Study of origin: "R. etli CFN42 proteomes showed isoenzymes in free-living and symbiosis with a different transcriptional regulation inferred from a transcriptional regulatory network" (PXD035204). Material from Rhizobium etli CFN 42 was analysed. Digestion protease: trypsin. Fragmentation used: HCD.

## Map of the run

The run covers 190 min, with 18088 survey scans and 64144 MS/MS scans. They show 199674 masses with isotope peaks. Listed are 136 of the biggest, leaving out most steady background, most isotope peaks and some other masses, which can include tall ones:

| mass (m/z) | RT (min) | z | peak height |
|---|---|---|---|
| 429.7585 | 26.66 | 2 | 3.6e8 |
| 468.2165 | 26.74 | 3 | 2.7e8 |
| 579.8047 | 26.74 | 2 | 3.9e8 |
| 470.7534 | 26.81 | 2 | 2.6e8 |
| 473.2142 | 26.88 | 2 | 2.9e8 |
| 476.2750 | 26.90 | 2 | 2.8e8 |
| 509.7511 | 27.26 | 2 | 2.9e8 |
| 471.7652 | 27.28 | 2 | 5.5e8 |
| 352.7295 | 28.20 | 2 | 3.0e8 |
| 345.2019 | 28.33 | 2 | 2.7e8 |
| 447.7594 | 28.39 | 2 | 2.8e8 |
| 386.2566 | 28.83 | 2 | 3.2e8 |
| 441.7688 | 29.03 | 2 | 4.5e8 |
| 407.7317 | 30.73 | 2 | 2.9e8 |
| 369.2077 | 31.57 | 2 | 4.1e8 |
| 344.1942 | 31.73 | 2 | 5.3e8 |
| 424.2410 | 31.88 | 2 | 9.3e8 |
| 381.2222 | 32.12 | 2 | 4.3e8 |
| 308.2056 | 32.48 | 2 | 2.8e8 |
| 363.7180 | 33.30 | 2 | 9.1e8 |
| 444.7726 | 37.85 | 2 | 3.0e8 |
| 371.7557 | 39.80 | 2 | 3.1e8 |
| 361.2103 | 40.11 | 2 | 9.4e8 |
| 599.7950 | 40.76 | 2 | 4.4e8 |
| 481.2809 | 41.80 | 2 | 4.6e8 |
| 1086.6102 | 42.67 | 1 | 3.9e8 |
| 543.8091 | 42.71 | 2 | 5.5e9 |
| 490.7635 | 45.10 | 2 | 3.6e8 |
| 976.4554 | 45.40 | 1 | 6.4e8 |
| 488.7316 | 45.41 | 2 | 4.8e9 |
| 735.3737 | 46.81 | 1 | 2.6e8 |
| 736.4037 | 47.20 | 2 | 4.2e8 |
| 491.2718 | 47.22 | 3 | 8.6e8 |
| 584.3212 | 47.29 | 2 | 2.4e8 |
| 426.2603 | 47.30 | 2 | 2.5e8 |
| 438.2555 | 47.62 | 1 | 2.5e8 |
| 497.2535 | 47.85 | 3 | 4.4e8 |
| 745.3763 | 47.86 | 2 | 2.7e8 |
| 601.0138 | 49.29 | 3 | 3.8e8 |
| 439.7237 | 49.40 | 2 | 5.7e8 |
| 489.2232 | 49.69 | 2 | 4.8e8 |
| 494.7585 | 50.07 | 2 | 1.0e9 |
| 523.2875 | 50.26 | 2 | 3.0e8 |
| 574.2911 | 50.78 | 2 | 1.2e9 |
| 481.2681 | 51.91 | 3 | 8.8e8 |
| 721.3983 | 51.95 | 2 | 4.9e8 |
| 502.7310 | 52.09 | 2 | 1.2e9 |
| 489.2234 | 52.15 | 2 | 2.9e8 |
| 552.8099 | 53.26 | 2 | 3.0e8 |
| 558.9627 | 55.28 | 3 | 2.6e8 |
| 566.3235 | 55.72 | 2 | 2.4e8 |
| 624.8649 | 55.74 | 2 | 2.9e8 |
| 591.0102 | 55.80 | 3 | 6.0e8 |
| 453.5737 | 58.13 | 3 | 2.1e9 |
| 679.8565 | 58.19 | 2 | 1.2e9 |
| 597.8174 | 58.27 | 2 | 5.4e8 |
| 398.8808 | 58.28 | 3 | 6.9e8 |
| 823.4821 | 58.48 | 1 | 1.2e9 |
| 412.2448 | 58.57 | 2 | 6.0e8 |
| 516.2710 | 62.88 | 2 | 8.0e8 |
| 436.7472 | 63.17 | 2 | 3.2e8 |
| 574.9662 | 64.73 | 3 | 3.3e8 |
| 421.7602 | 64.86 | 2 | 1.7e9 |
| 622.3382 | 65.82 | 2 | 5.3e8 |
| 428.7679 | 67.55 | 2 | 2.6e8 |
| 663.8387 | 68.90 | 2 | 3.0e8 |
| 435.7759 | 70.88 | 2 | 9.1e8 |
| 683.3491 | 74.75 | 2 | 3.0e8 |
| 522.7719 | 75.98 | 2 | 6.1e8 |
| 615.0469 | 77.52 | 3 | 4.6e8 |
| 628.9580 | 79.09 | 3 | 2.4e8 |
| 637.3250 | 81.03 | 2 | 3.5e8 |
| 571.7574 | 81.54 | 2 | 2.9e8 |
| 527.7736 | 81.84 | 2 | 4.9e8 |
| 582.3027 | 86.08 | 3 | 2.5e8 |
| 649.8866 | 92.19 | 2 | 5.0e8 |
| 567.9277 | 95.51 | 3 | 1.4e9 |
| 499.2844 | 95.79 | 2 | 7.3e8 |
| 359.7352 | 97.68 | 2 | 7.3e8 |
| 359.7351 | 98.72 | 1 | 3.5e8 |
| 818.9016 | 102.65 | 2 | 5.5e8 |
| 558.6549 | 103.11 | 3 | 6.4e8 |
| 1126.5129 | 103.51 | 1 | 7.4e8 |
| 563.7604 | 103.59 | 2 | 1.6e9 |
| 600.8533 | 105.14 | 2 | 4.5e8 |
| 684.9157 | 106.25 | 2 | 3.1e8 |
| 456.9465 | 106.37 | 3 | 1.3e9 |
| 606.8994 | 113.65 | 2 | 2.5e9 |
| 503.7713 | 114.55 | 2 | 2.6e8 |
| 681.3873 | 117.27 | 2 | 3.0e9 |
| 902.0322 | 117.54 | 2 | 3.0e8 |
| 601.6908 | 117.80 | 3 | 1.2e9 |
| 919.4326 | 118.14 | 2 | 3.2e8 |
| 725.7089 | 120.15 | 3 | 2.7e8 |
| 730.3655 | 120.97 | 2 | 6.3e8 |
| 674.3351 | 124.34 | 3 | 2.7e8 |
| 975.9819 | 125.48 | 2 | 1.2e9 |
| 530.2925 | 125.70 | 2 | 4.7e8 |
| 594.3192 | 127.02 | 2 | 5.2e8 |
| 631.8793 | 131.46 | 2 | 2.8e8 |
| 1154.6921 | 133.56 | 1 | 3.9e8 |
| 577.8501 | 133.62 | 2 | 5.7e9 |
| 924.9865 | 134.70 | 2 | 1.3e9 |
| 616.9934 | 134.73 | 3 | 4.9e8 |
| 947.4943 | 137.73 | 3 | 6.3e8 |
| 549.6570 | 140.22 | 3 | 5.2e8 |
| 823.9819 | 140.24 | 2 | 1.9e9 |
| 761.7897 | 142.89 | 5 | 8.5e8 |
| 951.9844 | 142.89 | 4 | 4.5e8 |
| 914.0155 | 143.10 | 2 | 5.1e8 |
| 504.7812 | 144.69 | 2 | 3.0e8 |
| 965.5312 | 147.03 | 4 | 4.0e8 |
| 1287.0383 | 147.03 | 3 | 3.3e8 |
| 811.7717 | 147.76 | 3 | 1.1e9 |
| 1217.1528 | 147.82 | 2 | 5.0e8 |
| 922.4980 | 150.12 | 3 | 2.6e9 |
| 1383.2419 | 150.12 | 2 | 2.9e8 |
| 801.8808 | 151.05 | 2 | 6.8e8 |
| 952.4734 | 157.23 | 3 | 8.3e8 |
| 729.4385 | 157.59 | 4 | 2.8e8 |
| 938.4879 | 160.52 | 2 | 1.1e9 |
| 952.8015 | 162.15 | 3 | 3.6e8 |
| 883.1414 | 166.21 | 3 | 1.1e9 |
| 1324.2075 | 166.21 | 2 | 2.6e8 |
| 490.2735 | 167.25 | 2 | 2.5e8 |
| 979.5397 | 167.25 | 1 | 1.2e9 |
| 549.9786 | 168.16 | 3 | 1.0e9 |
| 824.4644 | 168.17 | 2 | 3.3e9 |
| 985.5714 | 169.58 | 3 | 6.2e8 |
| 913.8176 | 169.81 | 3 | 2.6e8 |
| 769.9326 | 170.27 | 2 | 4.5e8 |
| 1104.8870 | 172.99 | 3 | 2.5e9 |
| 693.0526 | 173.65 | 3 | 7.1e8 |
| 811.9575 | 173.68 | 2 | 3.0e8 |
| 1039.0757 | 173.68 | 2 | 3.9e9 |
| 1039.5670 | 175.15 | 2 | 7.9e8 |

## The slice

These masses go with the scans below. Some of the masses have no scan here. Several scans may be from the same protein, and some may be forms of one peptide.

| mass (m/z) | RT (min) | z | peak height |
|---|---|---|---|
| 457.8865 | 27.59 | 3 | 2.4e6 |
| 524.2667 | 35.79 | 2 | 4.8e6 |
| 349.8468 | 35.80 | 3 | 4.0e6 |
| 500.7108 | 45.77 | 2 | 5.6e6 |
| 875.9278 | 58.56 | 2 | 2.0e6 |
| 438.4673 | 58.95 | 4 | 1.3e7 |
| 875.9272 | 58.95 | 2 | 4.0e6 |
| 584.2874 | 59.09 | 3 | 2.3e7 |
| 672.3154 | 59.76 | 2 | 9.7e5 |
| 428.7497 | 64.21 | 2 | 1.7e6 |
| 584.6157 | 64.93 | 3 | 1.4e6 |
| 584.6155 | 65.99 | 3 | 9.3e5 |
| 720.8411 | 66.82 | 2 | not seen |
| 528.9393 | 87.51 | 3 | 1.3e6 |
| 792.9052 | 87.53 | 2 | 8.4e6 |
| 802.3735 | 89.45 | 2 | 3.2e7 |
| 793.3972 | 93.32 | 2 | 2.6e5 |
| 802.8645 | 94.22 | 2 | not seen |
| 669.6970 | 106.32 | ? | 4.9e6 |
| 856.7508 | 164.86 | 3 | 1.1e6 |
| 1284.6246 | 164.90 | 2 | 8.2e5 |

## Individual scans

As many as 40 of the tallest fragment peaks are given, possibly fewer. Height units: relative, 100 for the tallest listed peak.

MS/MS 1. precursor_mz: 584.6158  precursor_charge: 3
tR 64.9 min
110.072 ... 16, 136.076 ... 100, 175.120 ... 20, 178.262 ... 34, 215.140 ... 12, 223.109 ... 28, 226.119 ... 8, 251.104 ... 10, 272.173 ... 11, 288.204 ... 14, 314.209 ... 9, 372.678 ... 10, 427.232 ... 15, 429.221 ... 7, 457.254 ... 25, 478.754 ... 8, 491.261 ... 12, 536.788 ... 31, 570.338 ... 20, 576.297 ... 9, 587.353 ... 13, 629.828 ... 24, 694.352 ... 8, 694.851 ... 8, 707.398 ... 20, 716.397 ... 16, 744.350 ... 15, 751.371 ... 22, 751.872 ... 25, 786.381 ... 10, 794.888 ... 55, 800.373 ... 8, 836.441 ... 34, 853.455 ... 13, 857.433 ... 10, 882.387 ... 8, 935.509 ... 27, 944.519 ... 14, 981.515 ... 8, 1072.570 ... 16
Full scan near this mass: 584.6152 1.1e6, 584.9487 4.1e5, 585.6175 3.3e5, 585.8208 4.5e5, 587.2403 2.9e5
Match: YSNEWHVQ[Deamidated]HLANPR
Reliability: firm, 99%
From: Cytochrome C oxidase, fixO chain protein (RHE_PD00295, Q8KLH6)
Assignments:
175.12 → y1
272.17 → y2
457.25 → y4
570.34 → y5
707.40 → y6
836.44 → y7
935.51 → y8
1072.57 → y9
536.79 → y9++
629.83 → y10++
694.35 → y11++
751.37 → y12++
794.89 → y13++
251.10 → b2
786.38 → y13-NH3++
223.11 → a2
110.07 → imm H
136.08 → imm Y
694.85 → y11++ 13C
751.87 → y12++ 13C

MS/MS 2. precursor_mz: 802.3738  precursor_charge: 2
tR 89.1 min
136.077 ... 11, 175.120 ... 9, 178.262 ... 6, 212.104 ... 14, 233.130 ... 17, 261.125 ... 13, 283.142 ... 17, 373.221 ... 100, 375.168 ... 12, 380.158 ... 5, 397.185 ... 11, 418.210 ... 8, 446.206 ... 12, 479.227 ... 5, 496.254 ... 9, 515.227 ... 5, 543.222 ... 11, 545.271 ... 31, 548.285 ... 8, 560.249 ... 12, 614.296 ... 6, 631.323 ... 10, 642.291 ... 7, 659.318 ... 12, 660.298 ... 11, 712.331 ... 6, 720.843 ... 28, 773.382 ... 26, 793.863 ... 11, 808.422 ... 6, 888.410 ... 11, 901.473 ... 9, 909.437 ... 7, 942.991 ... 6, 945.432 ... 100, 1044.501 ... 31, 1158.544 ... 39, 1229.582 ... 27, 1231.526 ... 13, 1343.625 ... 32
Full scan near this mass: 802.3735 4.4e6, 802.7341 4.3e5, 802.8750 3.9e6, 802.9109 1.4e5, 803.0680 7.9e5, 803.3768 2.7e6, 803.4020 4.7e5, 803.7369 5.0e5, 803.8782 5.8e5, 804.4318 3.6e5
Match: YPNANVGDLDGDPTR
Reliability: firm, 99%
From: Cytochrome C oxidase, fixO chain protein (RHE_PD00295, Q8KLH6)
Assignments:
175.12 → y1
373.22 → y3
545.27 → y5
660.30 → y6
773.38 → y7
888.41 → y8
945.43 → y9
1044.50 → y10
1158.54 → y11
1229.58 → y12
1343.63 → y13
720.84 → y14++
261.13 → b2
375.17 → b3
446.21 → b4
560.25 → b5
659.32 → b6
1231.53 → b12
712.33 → y14-NH3++
543.22 → b5-NH3
642.29 → b6-NH3
233.13 → a2
418.21 → a4
631.32 → a6
793.86 → prec-NH3++
212.10 → int. PN
283.14 → int. PNA
397.19 → int. PNAN
496.25 → int. PNANV
136.08 → imm Y

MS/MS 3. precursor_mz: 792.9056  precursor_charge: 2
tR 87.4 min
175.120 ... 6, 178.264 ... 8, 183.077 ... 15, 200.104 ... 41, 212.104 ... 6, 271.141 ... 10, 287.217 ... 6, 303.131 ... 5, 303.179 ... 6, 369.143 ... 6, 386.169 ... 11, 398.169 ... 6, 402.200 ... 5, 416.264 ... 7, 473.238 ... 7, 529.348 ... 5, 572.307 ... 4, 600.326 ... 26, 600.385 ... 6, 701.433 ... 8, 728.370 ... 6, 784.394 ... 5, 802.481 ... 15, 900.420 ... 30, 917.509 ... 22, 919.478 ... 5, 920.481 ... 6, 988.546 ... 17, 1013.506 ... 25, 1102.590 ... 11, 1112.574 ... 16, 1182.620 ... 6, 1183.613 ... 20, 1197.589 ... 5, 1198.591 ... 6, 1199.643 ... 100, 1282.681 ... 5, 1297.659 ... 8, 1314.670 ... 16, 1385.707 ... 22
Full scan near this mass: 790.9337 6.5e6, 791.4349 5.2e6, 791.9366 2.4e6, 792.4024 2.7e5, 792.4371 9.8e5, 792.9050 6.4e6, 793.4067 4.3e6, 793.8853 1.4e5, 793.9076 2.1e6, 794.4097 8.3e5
Match: AQADPNADTTALLQR
Reliability: firm, 99%
From: a variant or close relative of Cytochrome C oxidase, fixO chain protein (RHE_PD00295, Q8KLH6)
Assignments:
175.12 → y1
303.18 → y2
416.26 → y3
529.35 → y4
600.39 → y5
701.43 → y6
802.48 → y7
917.51 → y8
988.55 → y9
1102.59 → y10
1199.64 → y11
600.33 → y11++
1314.67 → y12
1385.71 → y13
200.10 → b2
271.14 → b3
386.17 → b4
1182.62 → y11-NH3
183.08 → b2-NH3
369.14 → b4-NH3
784.39 → prec-NH3++
212.10 → int. PN
398.17 → int. ADPN

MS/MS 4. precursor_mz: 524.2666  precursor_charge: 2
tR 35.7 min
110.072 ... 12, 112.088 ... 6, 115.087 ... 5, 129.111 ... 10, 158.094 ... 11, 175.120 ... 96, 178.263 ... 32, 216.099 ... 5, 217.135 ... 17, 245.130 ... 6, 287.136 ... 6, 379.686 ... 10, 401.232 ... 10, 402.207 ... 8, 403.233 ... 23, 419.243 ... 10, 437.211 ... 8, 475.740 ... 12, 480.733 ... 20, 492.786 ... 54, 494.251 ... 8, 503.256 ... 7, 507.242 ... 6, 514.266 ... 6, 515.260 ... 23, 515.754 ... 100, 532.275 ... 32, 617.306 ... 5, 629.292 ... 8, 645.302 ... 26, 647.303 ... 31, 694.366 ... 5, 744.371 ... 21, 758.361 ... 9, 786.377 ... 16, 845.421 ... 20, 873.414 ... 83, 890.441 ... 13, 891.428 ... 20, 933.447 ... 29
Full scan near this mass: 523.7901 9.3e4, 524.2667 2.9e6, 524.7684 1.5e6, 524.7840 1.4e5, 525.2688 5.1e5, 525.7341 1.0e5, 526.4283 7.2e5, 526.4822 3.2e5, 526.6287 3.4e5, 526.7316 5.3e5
Match: PFRDEVER
Reliability: firm, 99%
From: Cytochrome C oxidase, fixO chain protein (RHE_PD00295, Q8KLH6)
Assignments:
175.12 → y1
403.23 → y3
532.28 → y4
647.30 → y5
402.21 → y6++
475.74 → y7++
245.13 → b2
401.23 → b3
645.30 → b5
744.37 → b6
873.41 → b7
437.21 → b7++
158.09 → y1-NH3
287.14 → y2-NH3
514.27 → y4-H2O
629.29 → y5-H2O
786.38 → y6-NH3
933.45 → y7-NH3
217.14 → a2
617.31 → a5
845.42 → a7
515.26 → prec-H2O++
515.75 → prec-NH3++
112.09 → imm R-NH3

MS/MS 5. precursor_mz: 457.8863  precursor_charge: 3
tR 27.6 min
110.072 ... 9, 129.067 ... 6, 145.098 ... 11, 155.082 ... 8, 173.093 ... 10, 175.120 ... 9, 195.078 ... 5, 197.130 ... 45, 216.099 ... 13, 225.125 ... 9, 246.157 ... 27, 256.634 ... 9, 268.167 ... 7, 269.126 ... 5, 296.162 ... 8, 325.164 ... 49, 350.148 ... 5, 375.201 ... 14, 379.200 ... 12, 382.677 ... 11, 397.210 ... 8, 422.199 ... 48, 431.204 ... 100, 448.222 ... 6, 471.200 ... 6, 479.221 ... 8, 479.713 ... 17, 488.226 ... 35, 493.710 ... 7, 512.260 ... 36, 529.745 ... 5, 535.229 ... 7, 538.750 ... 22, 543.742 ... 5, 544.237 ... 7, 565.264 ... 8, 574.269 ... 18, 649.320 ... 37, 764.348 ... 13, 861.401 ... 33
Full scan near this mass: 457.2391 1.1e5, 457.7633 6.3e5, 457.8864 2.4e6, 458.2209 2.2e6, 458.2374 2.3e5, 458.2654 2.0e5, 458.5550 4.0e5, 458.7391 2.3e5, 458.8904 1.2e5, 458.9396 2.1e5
Match: unidentified

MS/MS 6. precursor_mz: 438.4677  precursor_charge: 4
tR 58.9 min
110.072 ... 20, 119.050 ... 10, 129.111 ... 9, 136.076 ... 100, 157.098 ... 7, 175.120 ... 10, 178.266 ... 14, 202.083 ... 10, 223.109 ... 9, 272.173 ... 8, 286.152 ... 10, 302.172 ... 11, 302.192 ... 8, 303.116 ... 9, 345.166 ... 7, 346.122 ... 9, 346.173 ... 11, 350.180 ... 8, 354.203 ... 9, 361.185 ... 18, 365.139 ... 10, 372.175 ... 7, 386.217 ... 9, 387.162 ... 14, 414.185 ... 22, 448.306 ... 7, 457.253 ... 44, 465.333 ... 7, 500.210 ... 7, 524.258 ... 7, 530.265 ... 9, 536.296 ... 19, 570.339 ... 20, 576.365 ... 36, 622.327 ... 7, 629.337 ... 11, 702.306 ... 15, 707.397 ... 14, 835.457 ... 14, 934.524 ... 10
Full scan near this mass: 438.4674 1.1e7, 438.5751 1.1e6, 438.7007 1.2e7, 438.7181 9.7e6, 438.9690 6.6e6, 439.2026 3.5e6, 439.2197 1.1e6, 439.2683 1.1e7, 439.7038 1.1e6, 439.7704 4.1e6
Compared with scan 1, this peptide measures about 0.98 Da lighter. The peaks in common include scan 1's y1, y2, y4, y5 and y6. Shifted by that mass, divided by the ion's charge: that scan's y7 to 835.46, y8 to 934.52, y9++ to 536.30, y10++ to 629.34.
Match: YSNEWHVQHLANPR
Reliability: firm, 99%
From: Cytochrome C oxidase, fixO chain protein (RHE_PD00295, Q8KLH6)
Assignments:
175.12 → y1
272.17 → y2
386.22 → y3
457.25 → y4
570.34 → y5
707.40 → y6
354.20 → y6++
835.46 → y7
934.52 → y8
536.30 → y9++
629.34 → y10++
223.11 → a2
202.08 → int. SN
110.07 → imm H
136.08 → imm Y

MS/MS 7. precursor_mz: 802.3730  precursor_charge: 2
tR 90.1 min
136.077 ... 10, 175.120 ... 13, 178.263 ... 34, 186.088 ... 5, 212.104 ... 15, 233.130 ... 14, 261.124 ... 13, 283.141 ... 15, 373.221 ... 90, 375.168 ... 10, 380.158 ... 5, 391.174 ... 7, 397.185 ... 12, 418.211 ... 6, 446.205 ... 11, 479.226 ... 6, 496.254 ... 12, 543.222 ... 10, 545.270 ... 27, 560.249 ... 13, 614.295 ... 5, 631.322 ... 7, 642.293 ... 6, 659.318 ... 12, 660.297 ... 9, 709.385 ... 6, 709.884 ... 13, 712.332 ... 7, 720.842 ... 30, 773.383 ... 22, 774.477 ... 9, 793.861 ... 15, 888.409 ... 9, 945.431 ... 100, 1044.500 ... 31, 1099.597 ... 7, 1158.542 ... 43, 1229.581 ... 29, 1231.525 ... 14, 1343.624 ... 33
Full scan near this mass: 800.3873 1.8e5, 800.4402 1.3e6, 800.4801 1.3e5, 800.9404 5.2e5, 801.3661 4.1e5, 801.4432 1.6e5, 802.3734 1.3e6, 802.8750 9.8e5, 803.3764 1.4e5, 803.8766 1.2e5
The same precursor as scan 2. Shared peaks include scan 2's y7, y8, y9, y10, y11, y12, y13 and y14++.
Match: YPNANVGDLDGDPTR
Reliability: firm, 99%
From: Cytochrome C oxidase, fixO chain protein (RHE_PD00295, Q8KLH6)
Assignments:
175.12 → y1
373.22 → y3
545.27 → y5
660.30 → y6
773.38 → y7
888.41 → y8
945.43 → y9
1044.50 → y10
1158.54 → y11
1229.58 → y12
1343.62 → y13
720.84 → y14++
261.12 → b2
375.17 → b3
446.21 → b4
560.25 → b5
659.32 → b6
1231.53 → b12
712.33 → y14-NH3++
543.22 → b5-NH3
642.29 → b6-NH3
233.13 → a2
418.21 → a4
631.32 → a6
793.86 → prec-NH3++
186.09 → int. NA
212.10 → int. PN
283.14 → int. PNA
397.19 → int. PNAN
496.25 → int. PNANV
136.08 → imm Y

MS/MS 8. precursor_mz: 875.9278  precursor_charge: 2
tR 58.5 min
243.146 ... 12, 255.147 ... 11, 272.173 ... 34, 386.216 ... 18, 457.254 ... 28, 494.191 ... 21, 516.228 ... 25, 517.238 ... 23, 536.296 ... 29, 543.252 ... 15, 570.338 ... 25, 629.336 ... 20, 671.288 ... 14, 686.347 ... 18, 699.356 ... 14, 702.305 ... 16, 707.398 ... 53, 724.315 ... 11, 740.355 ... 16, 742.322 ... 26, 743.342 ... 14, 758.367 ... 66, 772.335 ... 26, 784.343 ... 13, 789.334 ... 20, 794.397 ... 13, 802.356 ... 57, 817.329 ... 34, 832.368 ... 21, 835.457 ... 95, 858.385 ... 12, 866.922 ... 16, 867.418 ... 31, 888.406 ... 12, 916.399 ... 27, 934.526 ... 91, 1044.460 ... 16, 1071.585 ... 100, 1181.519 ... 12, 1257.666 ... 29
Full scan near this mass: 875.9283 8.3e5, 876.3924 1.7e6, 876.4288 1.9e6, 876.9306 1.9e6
The same neutral mass as scan 6, at another charge and at about the same time. The peaks in common include that scan's y3, y4, y5, y6, y7, y8, y9++ and y10++.
Match: YSNEWHVQHLANPR
Reliability: firm, 99%
From: Cytochrome C oxidase, fixO chain protein (RHE_PD00295, Q8KLH6)
Assignments:
272.17 → y2
386.22 → y3
457.25 → y4
570.34 → y5
707.40 → y6
835.46 → y7
934.53 → y8
1071.59 → y9
536.30 → y9++
1257.67 → y10
629.34 → y10++
794.40 → y13++
494.19 → b4
817.33 → b6
916.40 → b7
1044.46 → b8
1181.52 → b9
255.15 → y2-NH3
789.33 → a6
888.41 → a7
866.92 → prec-H2O++
867.42 → prec-NH3++

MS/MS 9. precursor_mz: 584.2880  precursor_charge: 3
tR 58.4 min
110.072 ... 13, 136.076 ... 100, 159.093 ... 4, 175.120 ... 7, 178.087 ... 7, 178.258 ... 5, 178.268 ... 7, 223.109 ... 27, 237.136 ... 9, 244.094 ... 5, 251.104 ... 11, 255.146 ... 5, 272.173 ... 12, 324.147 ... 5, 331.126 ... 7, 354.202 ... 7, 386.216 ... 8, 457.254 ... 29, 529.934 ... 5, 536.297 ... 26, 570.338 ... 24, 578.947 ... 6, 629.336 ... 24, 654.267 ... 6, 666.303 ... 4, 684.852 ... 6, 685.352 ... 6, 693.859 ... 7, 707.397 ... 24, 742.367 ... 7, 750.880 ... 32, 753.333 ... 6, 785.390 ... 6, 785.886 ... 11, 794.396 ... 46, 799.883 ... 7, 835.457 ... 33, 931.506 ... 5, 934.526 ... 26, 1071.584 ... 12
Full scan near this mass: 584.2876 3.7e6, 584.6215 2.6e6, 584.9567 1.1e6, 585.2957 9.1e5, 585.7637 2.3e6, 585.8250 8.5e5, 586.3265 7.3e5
The same neutral mass as scan 6, in a different charge state. Shared peaks include that scan's y4, y5, y6, y6++, y7, y8, y9++ and y10++.
Match: YSNEWHVQHLANPR
Reliability: firm, 99%
From: Cytochrome C oxidase, fixO chain protein (RHE_PD00295, Q8KLH6)
Assignments:
175.12 → y1
272.17 → y2
386.22 → y3
457.25 → y4
570.34 → y5
707.40 → y6
354.20 → y6++
835.46 → y7
934.53 → y8
1071.58 → y9
536.30 → y9++
629.34 → y10++
693.86 → y11++
750.88 → y12++
794.40 → y13++
529.93 → y13+++
251.10 → b2
255.15 → y2-NH3
684.85 → y11-H2O++
685.35 → y11-NH3++
742.37 → y12-NH3++
785.39 → y13-H2O++
785.89 → y13-NH3++
223.11 → a2
237.14 → int. HV
244.09 → int. NE
324.15 → int. WH
331.13 → int. SNE
110.07 → imm H
136.08 → imm Y
159.09 → imm W

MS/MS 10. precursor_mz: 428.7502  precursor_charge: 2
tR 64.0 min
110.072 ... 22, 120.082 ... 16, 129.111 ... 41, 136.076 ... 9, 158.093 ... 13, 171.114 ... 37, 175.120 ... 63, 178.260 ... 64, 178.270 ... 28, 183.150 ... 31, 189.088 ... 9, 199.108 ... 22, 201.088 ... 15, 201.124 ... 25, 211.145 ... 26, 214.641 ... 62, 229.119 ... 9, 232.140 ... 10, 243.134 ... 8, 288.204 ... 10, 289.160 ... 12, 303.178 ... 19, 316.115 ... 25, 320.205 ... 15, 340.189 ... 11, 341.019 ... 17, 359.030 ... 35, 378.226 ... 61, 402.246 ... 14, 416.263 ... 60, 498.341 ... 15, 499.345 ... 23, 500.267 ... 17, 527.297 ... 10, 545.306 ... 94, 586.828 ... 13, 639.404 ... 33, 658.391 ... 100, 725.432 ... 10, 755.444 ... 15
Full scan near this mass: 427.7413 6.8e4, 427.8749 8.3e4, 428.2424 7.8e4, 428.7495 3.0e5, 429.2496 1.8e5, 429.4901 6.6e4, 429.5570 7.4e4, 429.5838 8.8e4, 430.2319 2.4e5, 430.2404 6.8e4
Match: TPLELAGR
Reliability: firm, 99%
From: Cytochrome C oxidase, fixO chain protein (RHE_PD00295, Q8KLH6)
Assignments:
175.12 → y1
232.14 → y2
303.18 → y3
416.26 → y4
545.31 → y5
658.39 → y6
755.44 → y7
378.23 → y7++
199.11 → b2
158.09 → y1-NH3
527.30 → y5-H2O
171.11 → a2
183.15 → int. PL-CO
211.15 → int. PL
243.13 → int. LE
340.19 → int. PLE

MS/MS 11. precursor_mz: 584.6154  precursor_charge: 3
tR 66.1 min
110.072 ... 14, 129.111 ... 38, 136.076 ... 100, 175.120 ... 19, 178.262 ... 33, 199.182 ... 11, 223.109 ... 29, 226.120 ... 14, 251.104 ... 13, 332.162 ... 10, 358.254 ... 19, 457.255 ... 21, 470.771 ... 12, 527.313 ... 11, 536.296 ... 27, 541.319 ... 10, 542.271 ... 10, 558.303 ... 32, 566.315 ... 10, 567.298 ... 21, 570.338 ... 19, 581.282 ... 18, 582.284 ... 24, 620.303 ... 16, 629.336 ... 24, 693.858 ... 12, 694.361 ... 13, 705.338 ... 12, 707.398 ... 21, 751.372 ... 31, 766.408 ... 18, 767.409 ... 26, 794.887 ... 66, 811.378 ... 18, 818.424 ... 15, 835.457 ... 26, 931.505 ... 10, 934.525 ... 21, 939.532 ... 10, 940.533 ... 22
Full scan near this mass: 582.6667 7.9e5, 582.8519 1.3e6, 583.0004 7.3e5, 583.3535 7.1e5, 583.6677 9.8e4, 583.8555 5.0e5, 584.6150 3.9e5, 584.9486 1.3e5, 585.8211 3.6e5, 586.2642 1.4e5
Same precursor as scan 1. A modification may sit on another residue here, which would move the fragments between the two sites. Shared peaks include that scan's b2, y1, y4, y5, y6, y12++ and y13++.
Match: YSN[Deamidated]EWHVQHLANPR
Reliability: firm, 99%
From: Cytochrome C oxidase, fixO chain protein (RHE_PD00295, Q8KLH6)
Assignments:
175.12 → y1
457.26 → y4
570.34 → y5
707.40 → y6
835.46 → y7
934.53 → y8
536.30 → y9++
629.34 → y10++
693.86 → y11++
751.37 → y12++
794.89 → y13++
251.10 → b2
818.42 → y7-NH3
223.11 → a2
110.07 → imm H
136.08 → imm Y
694.36 → y11++ 13C

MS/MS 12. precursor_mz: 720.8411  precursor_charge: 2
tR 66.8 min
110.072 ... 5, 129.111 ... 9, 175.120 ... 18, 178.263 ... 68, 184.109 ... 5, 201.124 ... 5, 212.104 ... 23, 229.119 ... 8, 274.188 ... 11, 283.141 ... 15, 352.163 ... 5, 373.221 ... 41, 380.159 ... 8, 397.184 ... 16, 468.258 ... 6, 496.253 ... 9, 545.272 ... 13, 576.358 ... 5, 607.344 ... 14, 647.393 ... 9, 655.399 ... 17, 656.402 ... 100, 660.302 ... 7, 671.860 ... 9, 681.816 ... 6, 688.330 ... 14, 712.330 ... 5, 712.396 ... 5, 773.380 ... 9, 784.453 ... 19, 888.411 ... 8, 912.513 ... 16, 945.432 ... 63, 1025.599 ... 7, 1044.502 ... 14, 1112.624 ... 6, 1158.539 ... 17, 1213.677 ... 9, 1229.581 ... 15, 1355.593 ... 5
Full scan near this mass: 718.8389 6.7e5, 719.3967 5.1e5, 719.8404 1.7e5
Against scan 7, this peptide measures about 163.06 Da lighter. Shared peaks include scan 7's y5, y6, y7, y8, y9, y10, y11 and y12. Moved by the same mass: scan 7's b3 to 212.10 (b2 here), b4 to 283.14 (b3 here), b5 to 397.18 (b4 here), b6 to 496.25 (b5 here).
Match: PNANVGDLDGDPTR
Reliability: firm, 99%
From: Cytochrome C oxidase, fixO chain protein (RHE_PD00295, Q8KLH6)
Assignments:
175.12 → y1
373.22 → y3
545.27 → y5
660.30 → y6
773.38 → y7
888.41 → y8
945.43 → y9
1044.50 → y10
1158.54 → y11
1229.58 → y12
212.10 → b2
283.14 → b3
397.18 → b4
496.25 → b5
380.16 → b4-NH3
184.11 → a2
468.26 → a5
712.33 → prec-NH3++
201.12 → int. DL-CO
229.12 → int. DL

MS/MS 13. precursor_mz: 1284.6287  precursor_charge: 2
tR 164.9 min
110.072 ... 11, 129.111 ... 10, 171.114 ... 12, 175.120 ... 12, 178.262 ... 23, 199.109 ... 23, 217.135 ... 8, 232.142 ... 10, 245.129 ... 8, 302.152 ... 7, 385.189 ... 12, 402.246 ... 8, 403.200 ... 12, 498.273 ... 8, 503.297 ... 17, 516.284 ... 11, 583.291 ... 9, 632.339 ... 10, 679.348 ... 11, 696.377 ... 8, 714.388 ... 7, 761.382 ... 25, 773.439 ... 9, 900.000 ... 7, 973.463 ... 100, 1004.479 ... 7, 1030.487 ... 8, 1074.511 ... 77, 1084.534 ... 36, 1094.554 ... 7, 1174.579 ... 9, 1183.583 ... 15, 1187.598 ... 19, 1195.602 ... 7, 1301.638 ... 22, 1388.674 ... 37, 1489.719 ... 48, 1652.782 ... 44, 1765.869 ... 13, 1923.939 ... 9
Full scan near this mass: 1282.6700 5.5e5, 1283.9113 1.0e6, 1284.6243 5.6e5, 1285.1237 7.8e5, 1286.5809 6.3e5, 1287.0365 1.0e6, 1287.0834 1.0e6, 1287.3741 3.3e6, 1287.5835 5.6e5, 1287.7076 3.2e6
Match: AMPTPFGTLYTSNITPDEETGIGR
Reliability: firm, 99%
From: Probable cytochrome-c oxidase protein (RHE_CH00984, Q2KBJ1)
Assignments:
175.12 → y1
232.14 → y2
402.25 → y4
503.30 → y5
632.34 → y6
761.38 → y7
973.46 → y9
1074.51 → y10
1187.60 → y11
1301.64 → y12
1388.67 → y13
1489.72 → y14
1652.78 → y15
1765.87 → y16
1923.94 → y18
1084.53 → y20++
1183.58 → y22++
1174.58 → y22-H2O++
171.11 → int. GI
199.11 → int. PT
217.14 → int. PF-CO
245.13 → int. PF
302.15 → int. PFG
403.20 → int. TPFG
516.28 → int. PFGTL
679.35 → int. PFGTLY

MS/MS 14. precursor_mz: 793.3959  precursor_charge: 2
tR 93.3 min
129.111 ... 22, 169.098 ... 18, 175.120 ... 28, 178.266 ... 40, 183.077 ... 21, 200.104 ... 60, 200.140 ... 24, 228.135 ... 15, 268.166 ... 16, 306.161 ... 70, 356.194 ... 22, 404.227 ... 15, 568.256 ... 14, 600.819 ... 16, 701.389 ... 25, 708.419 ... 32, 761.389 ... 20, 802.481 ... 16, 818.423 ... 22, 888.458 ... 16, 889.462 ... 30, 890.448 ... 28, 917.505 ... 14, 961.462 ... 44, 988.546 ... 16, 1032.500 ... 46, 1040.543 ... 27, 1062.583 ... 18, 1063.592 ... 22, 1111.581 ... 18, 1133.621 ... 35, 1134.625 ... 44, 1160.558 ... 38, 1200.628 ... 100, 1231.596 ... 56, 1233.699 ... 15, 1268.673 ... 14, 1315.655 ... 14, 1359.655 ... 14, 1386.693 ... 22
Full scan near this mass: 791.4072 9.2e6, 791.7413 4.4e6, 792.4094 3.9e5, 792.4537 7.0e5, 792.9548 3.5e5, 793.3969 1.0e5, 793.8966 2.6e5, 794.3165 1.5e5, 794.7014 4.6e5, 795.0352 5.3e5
Relative to scan 3, the neutral mass is about 0.98 Da heavier. Shared peaks include scan 3's b2, y1, y7, y8 and y9. Shifted by that mass, divided by the ion's charge: scan 3's y11 to 1200.63, y11++ to 600.82, y12 to 1315.66, y13 to 1386.69.
Match: AQADPN[Deamidated]ADTTALLQR
Reliability: firm, 98%
From: a variant or close relative of Cytochrome C oxidase, fixO chain protein (RHE_PD00295, Q8KLH6)
Assignments:
175.12 → y1
802.48 → y7
917.51 → y8
988.55 → y9
1200.63 → y11
600.82 → y11++
1315.66 → y12
1386.69 → y13
200.10 → b2
183.08 → b2-NH3

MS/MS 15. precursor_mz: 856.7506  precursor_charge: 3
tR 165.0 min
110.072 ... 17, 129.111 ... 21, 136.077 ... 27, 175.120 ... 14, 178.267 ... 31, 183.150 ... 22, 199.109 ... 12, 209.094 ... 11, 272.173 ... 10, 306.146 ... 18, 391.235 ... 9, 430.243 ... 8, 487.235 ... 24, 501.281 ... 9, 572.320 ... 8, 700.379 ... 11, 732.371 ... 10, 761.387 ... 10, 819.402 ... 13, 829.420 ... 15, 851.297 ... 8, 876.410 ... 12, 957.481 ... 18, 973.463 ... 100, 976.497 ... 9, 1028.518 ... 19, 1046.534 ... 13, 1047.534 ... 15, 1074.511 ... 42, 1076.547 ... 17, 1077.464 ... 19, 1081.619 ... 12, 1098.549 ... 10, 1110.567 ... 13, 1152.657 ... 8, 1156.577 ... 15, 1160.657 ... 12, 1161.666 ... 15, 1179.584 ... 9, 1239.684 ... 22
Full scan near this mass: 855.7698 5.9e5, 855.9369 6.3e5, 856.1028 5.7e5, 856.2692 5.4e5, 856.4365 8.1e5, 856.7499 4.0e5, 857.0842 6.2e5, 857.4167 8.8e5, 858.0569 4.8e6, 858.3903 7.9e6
The same neutral mass as scan 13, at another charge and at about the same time. Recurring here: that scan's y1, y7, y9 and y10.
Match: AMPTPFGTLYTSNITPDEETGIGR
Reliability: tentative, 60%
From: Probable cytochrome-c oxidase protein (RHE_CH00984, Q2KBJ1), if the peptide is right
Assignments:
175.12 → y1
761.39 → y7
876.41 → y8
973.46 → y9
487.24 → y9++
1074.51 → y10
306.15 → int. FGT
136.08 → imm Y

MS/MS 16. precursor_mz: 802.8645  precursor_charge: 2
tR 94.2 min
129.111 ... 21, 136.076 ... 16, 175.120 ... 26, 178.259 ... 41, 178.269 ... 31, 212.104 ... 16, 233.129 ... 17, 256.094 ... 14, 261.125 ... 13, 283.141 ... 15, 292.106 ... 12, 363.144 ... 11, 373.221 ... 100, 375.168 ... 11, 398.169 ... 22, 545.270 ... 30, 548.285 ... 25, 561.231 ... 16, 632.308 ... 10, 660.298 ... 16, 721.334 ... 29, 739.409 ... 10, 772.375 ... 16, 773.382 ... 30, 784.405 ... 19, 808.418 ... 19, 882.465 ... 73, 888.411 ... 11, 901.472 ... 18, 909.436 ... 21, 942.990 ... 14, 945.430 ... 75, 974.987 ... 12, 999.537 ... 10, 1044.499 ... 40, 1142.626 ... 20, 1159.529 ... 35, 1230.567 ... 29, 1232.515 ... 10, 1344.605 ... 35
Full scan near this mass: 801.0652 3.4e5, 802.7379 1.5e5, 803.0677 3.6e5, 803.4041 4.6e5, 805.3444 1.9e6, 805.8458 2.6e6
Compared with scan 2, this peptide measures about 0.98 Da heavier. Recurring here: scan 2's b2, b3, y1, y3, y5, y7, y8 and y10. Moved by the same mass: scan 2's b5 to 561.23, b6 to 660.30, b12 to 1232.52, y11 to 1159.53, y12 to 1230.57.
Match: YPNAN[Deamidated]VGDLDGDPTR
Reliability: firm, 99%
From: Cytochrome C oxidase, fixO chain protein (RHE_PD00295, Q8KLH6)
Assignments:
175.12 → y1
373.22 → y3
545.27 → y5
773.38 → y7
888.41 → y8
1044.50 → y10
1159.53 → y11
1230.57 → y12
1344.61 → y13
721.33 → y14++
261.13 → b2
375.17 → b3
561.23 → b5
660.30 → b6
945.43 → b9
1232.52 → b12
233.13 → a2
632.31 → a6
212.10 → int. PN
283.14 → int. PNA
398.17 → int. PNAN[Deamidated]
136.08 → imm Y

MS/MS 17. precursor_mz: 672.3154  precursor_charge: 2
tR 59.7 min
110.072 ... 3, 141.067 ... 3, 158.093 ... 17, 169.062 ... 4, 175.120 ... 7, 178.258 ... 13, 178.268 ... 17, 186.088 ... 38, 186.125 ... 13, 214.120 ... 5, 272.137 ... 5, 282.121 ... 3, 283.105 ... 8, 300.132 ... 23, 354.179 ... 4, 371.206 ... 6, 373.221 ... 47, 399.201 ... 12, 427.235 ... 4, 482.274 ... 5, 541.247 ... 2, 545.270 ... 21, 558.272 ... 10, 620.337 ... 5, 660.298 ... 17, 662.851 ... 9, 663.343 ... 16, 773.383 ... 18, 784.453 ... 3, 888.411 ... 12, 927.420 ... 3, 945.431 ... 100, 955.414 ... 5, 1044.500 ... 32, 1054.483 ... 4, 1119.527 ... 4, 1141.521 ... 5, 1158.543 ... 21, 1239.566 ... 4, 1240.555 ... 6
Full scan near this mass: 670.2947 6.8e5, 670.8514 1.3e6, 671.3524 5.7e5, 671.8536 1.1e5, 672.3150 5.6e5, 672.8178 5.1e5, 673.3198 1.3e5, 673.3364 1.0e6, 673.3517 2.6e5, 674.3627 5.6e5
Relative to scan 12, the neutral mass is about 97.05 Da lighter. Recurring here: scan 12's y3, y5, y6, y7, y8, y9, y10 and y11. Shifted by that mass: scan 12's b3 to 186.09 (b2 here), b4 to 300.13 (b3 here), b5 to 399.20 (b4 here).
Match: NANVGDLDGDPTR
Reliability: firm, 99%
From: Cytochrome C oxidase, fixO chain protein (RHE_PD00295, Q8KLH6)
Assignments:
175.12 → y1
373.22 → y3
545.27 → y5
660.30 → y6
773.38 → y7
888.41 → y8
945.43 → y9
1044.50 → y10
1158.54 → y11
186.09 → b2
300.13 → b3
399.20 → b4
927.42 → y9-H2O
1141.52 → y11-NH3
169.06 → b2-NH3
282.12 → b3-H2O
283.11 → b3-NH3
158.09 → a2
272.14 → a3
371.21 → a4
186.13 → int. NV-CO
214.12 → int. NV

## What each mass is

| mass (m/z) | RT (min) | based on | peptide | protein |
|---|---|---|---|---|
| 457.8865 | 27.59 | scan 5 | unassigned | - |
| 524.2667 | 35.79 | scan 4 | PFRDEVER | Cytochrome C oxidase, fixO chain protein (Q8KLH6) |
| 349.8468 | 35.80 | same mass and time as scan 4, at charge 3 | PFRDEVER | Cytochrome C oxidase, fixO chain protein (Q8KLH6) |
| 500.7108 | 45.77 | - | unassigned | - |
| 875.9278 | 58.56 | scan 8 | YSNEWHVQHLANPR | Cytochrome C oxidase, fixO chain protein (Q8KLH6) |
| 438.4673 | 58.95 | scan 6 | YSNEWHVQHLANPR | Cytochrome C oxidase, fixO chain protein (Q8KLH6) |
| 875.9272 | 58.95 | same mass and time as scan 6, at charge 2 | YSNEWHVQHLANPR | Cytochrome C oxidase, fixO chain protein (Q8KLH6) |
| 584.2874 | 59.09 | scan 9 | YSNEWHVQHLANPR | Cytochrome C oxidase, fixO chain protein (Q8KLH6) |
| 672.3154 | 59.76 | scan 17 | NANVGDLDGDPTR | Cytochrome C oxidase, fixO chain protein (Q8KLH6) |
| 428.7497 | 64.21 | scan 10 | TPLELAGR | Cytochrome C oxidase, fixO chain protein (Q8KLH6) |
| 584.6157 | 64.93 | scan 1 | YSNEWHVQ[Deamidated]HLANPR | Cytochrome C oxidase, fixO chain protein (Q8KLH6) |
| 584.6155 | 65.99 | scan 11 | YSN[Deamidated]EWHVQHLANPR | Cytochrome C oxidase, fixO chain protein (Q8KLH6) |
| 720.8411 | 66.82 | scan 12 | PNANVGDLDGDPTR | Cytochrome C oxidase, fixO chain protein (Q8KLH6) |
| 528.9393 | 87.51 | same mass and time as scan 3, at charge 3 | AQADPNADTTALLQR | a variant or close relative of Cytochrome C oxidase, fixO chain protein (Q8KLH6) |
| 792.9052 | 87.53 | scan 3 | AQADPNADTTALLQR | a variant or close relative of Cytochrome C oxidase, fixO chain protein (Q8KLH6) |
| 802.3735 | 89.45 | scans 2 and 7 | YPNANVGDLDGDPTR | Cytochrome C oxidase, fixO chain protein (Q8KLH6) |
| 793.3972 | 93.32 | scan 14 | AQADPN[Deamidated]ADTTALLQR | a variant or close relative of Cytochrome C oxidase, fixO chain protein (Q8KLH6) |
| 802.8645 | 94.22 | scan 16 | YPNAN[Deamidated]VGDLDGDPTR | Cytochrome C oxidase, fixO chain protein (Q8KLH6) |
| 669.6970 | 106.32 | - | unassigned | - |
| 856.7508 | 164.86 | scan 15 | AMPTPFGTLYTSNITPDEETGIGR (uncertain) | Probable cytochrome-c oxidase protein (Q2KBJ1), if the peptide is right |
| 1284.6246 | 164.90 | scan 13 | AMPTPFGTLYTSNITPDEETGIGR | Probable cytochrome-c oxidase protein (Q2KBJ1) |

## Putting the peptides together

- Scans 1, 2, 3, 4, 6, 7, 8, 9, 10, 11, 12, 14, 16 and 17: 7 peptides of Cytochrome C oxidase, fixO chain protein (RHE_PD00295, Q8KLH6) or of its close relatives.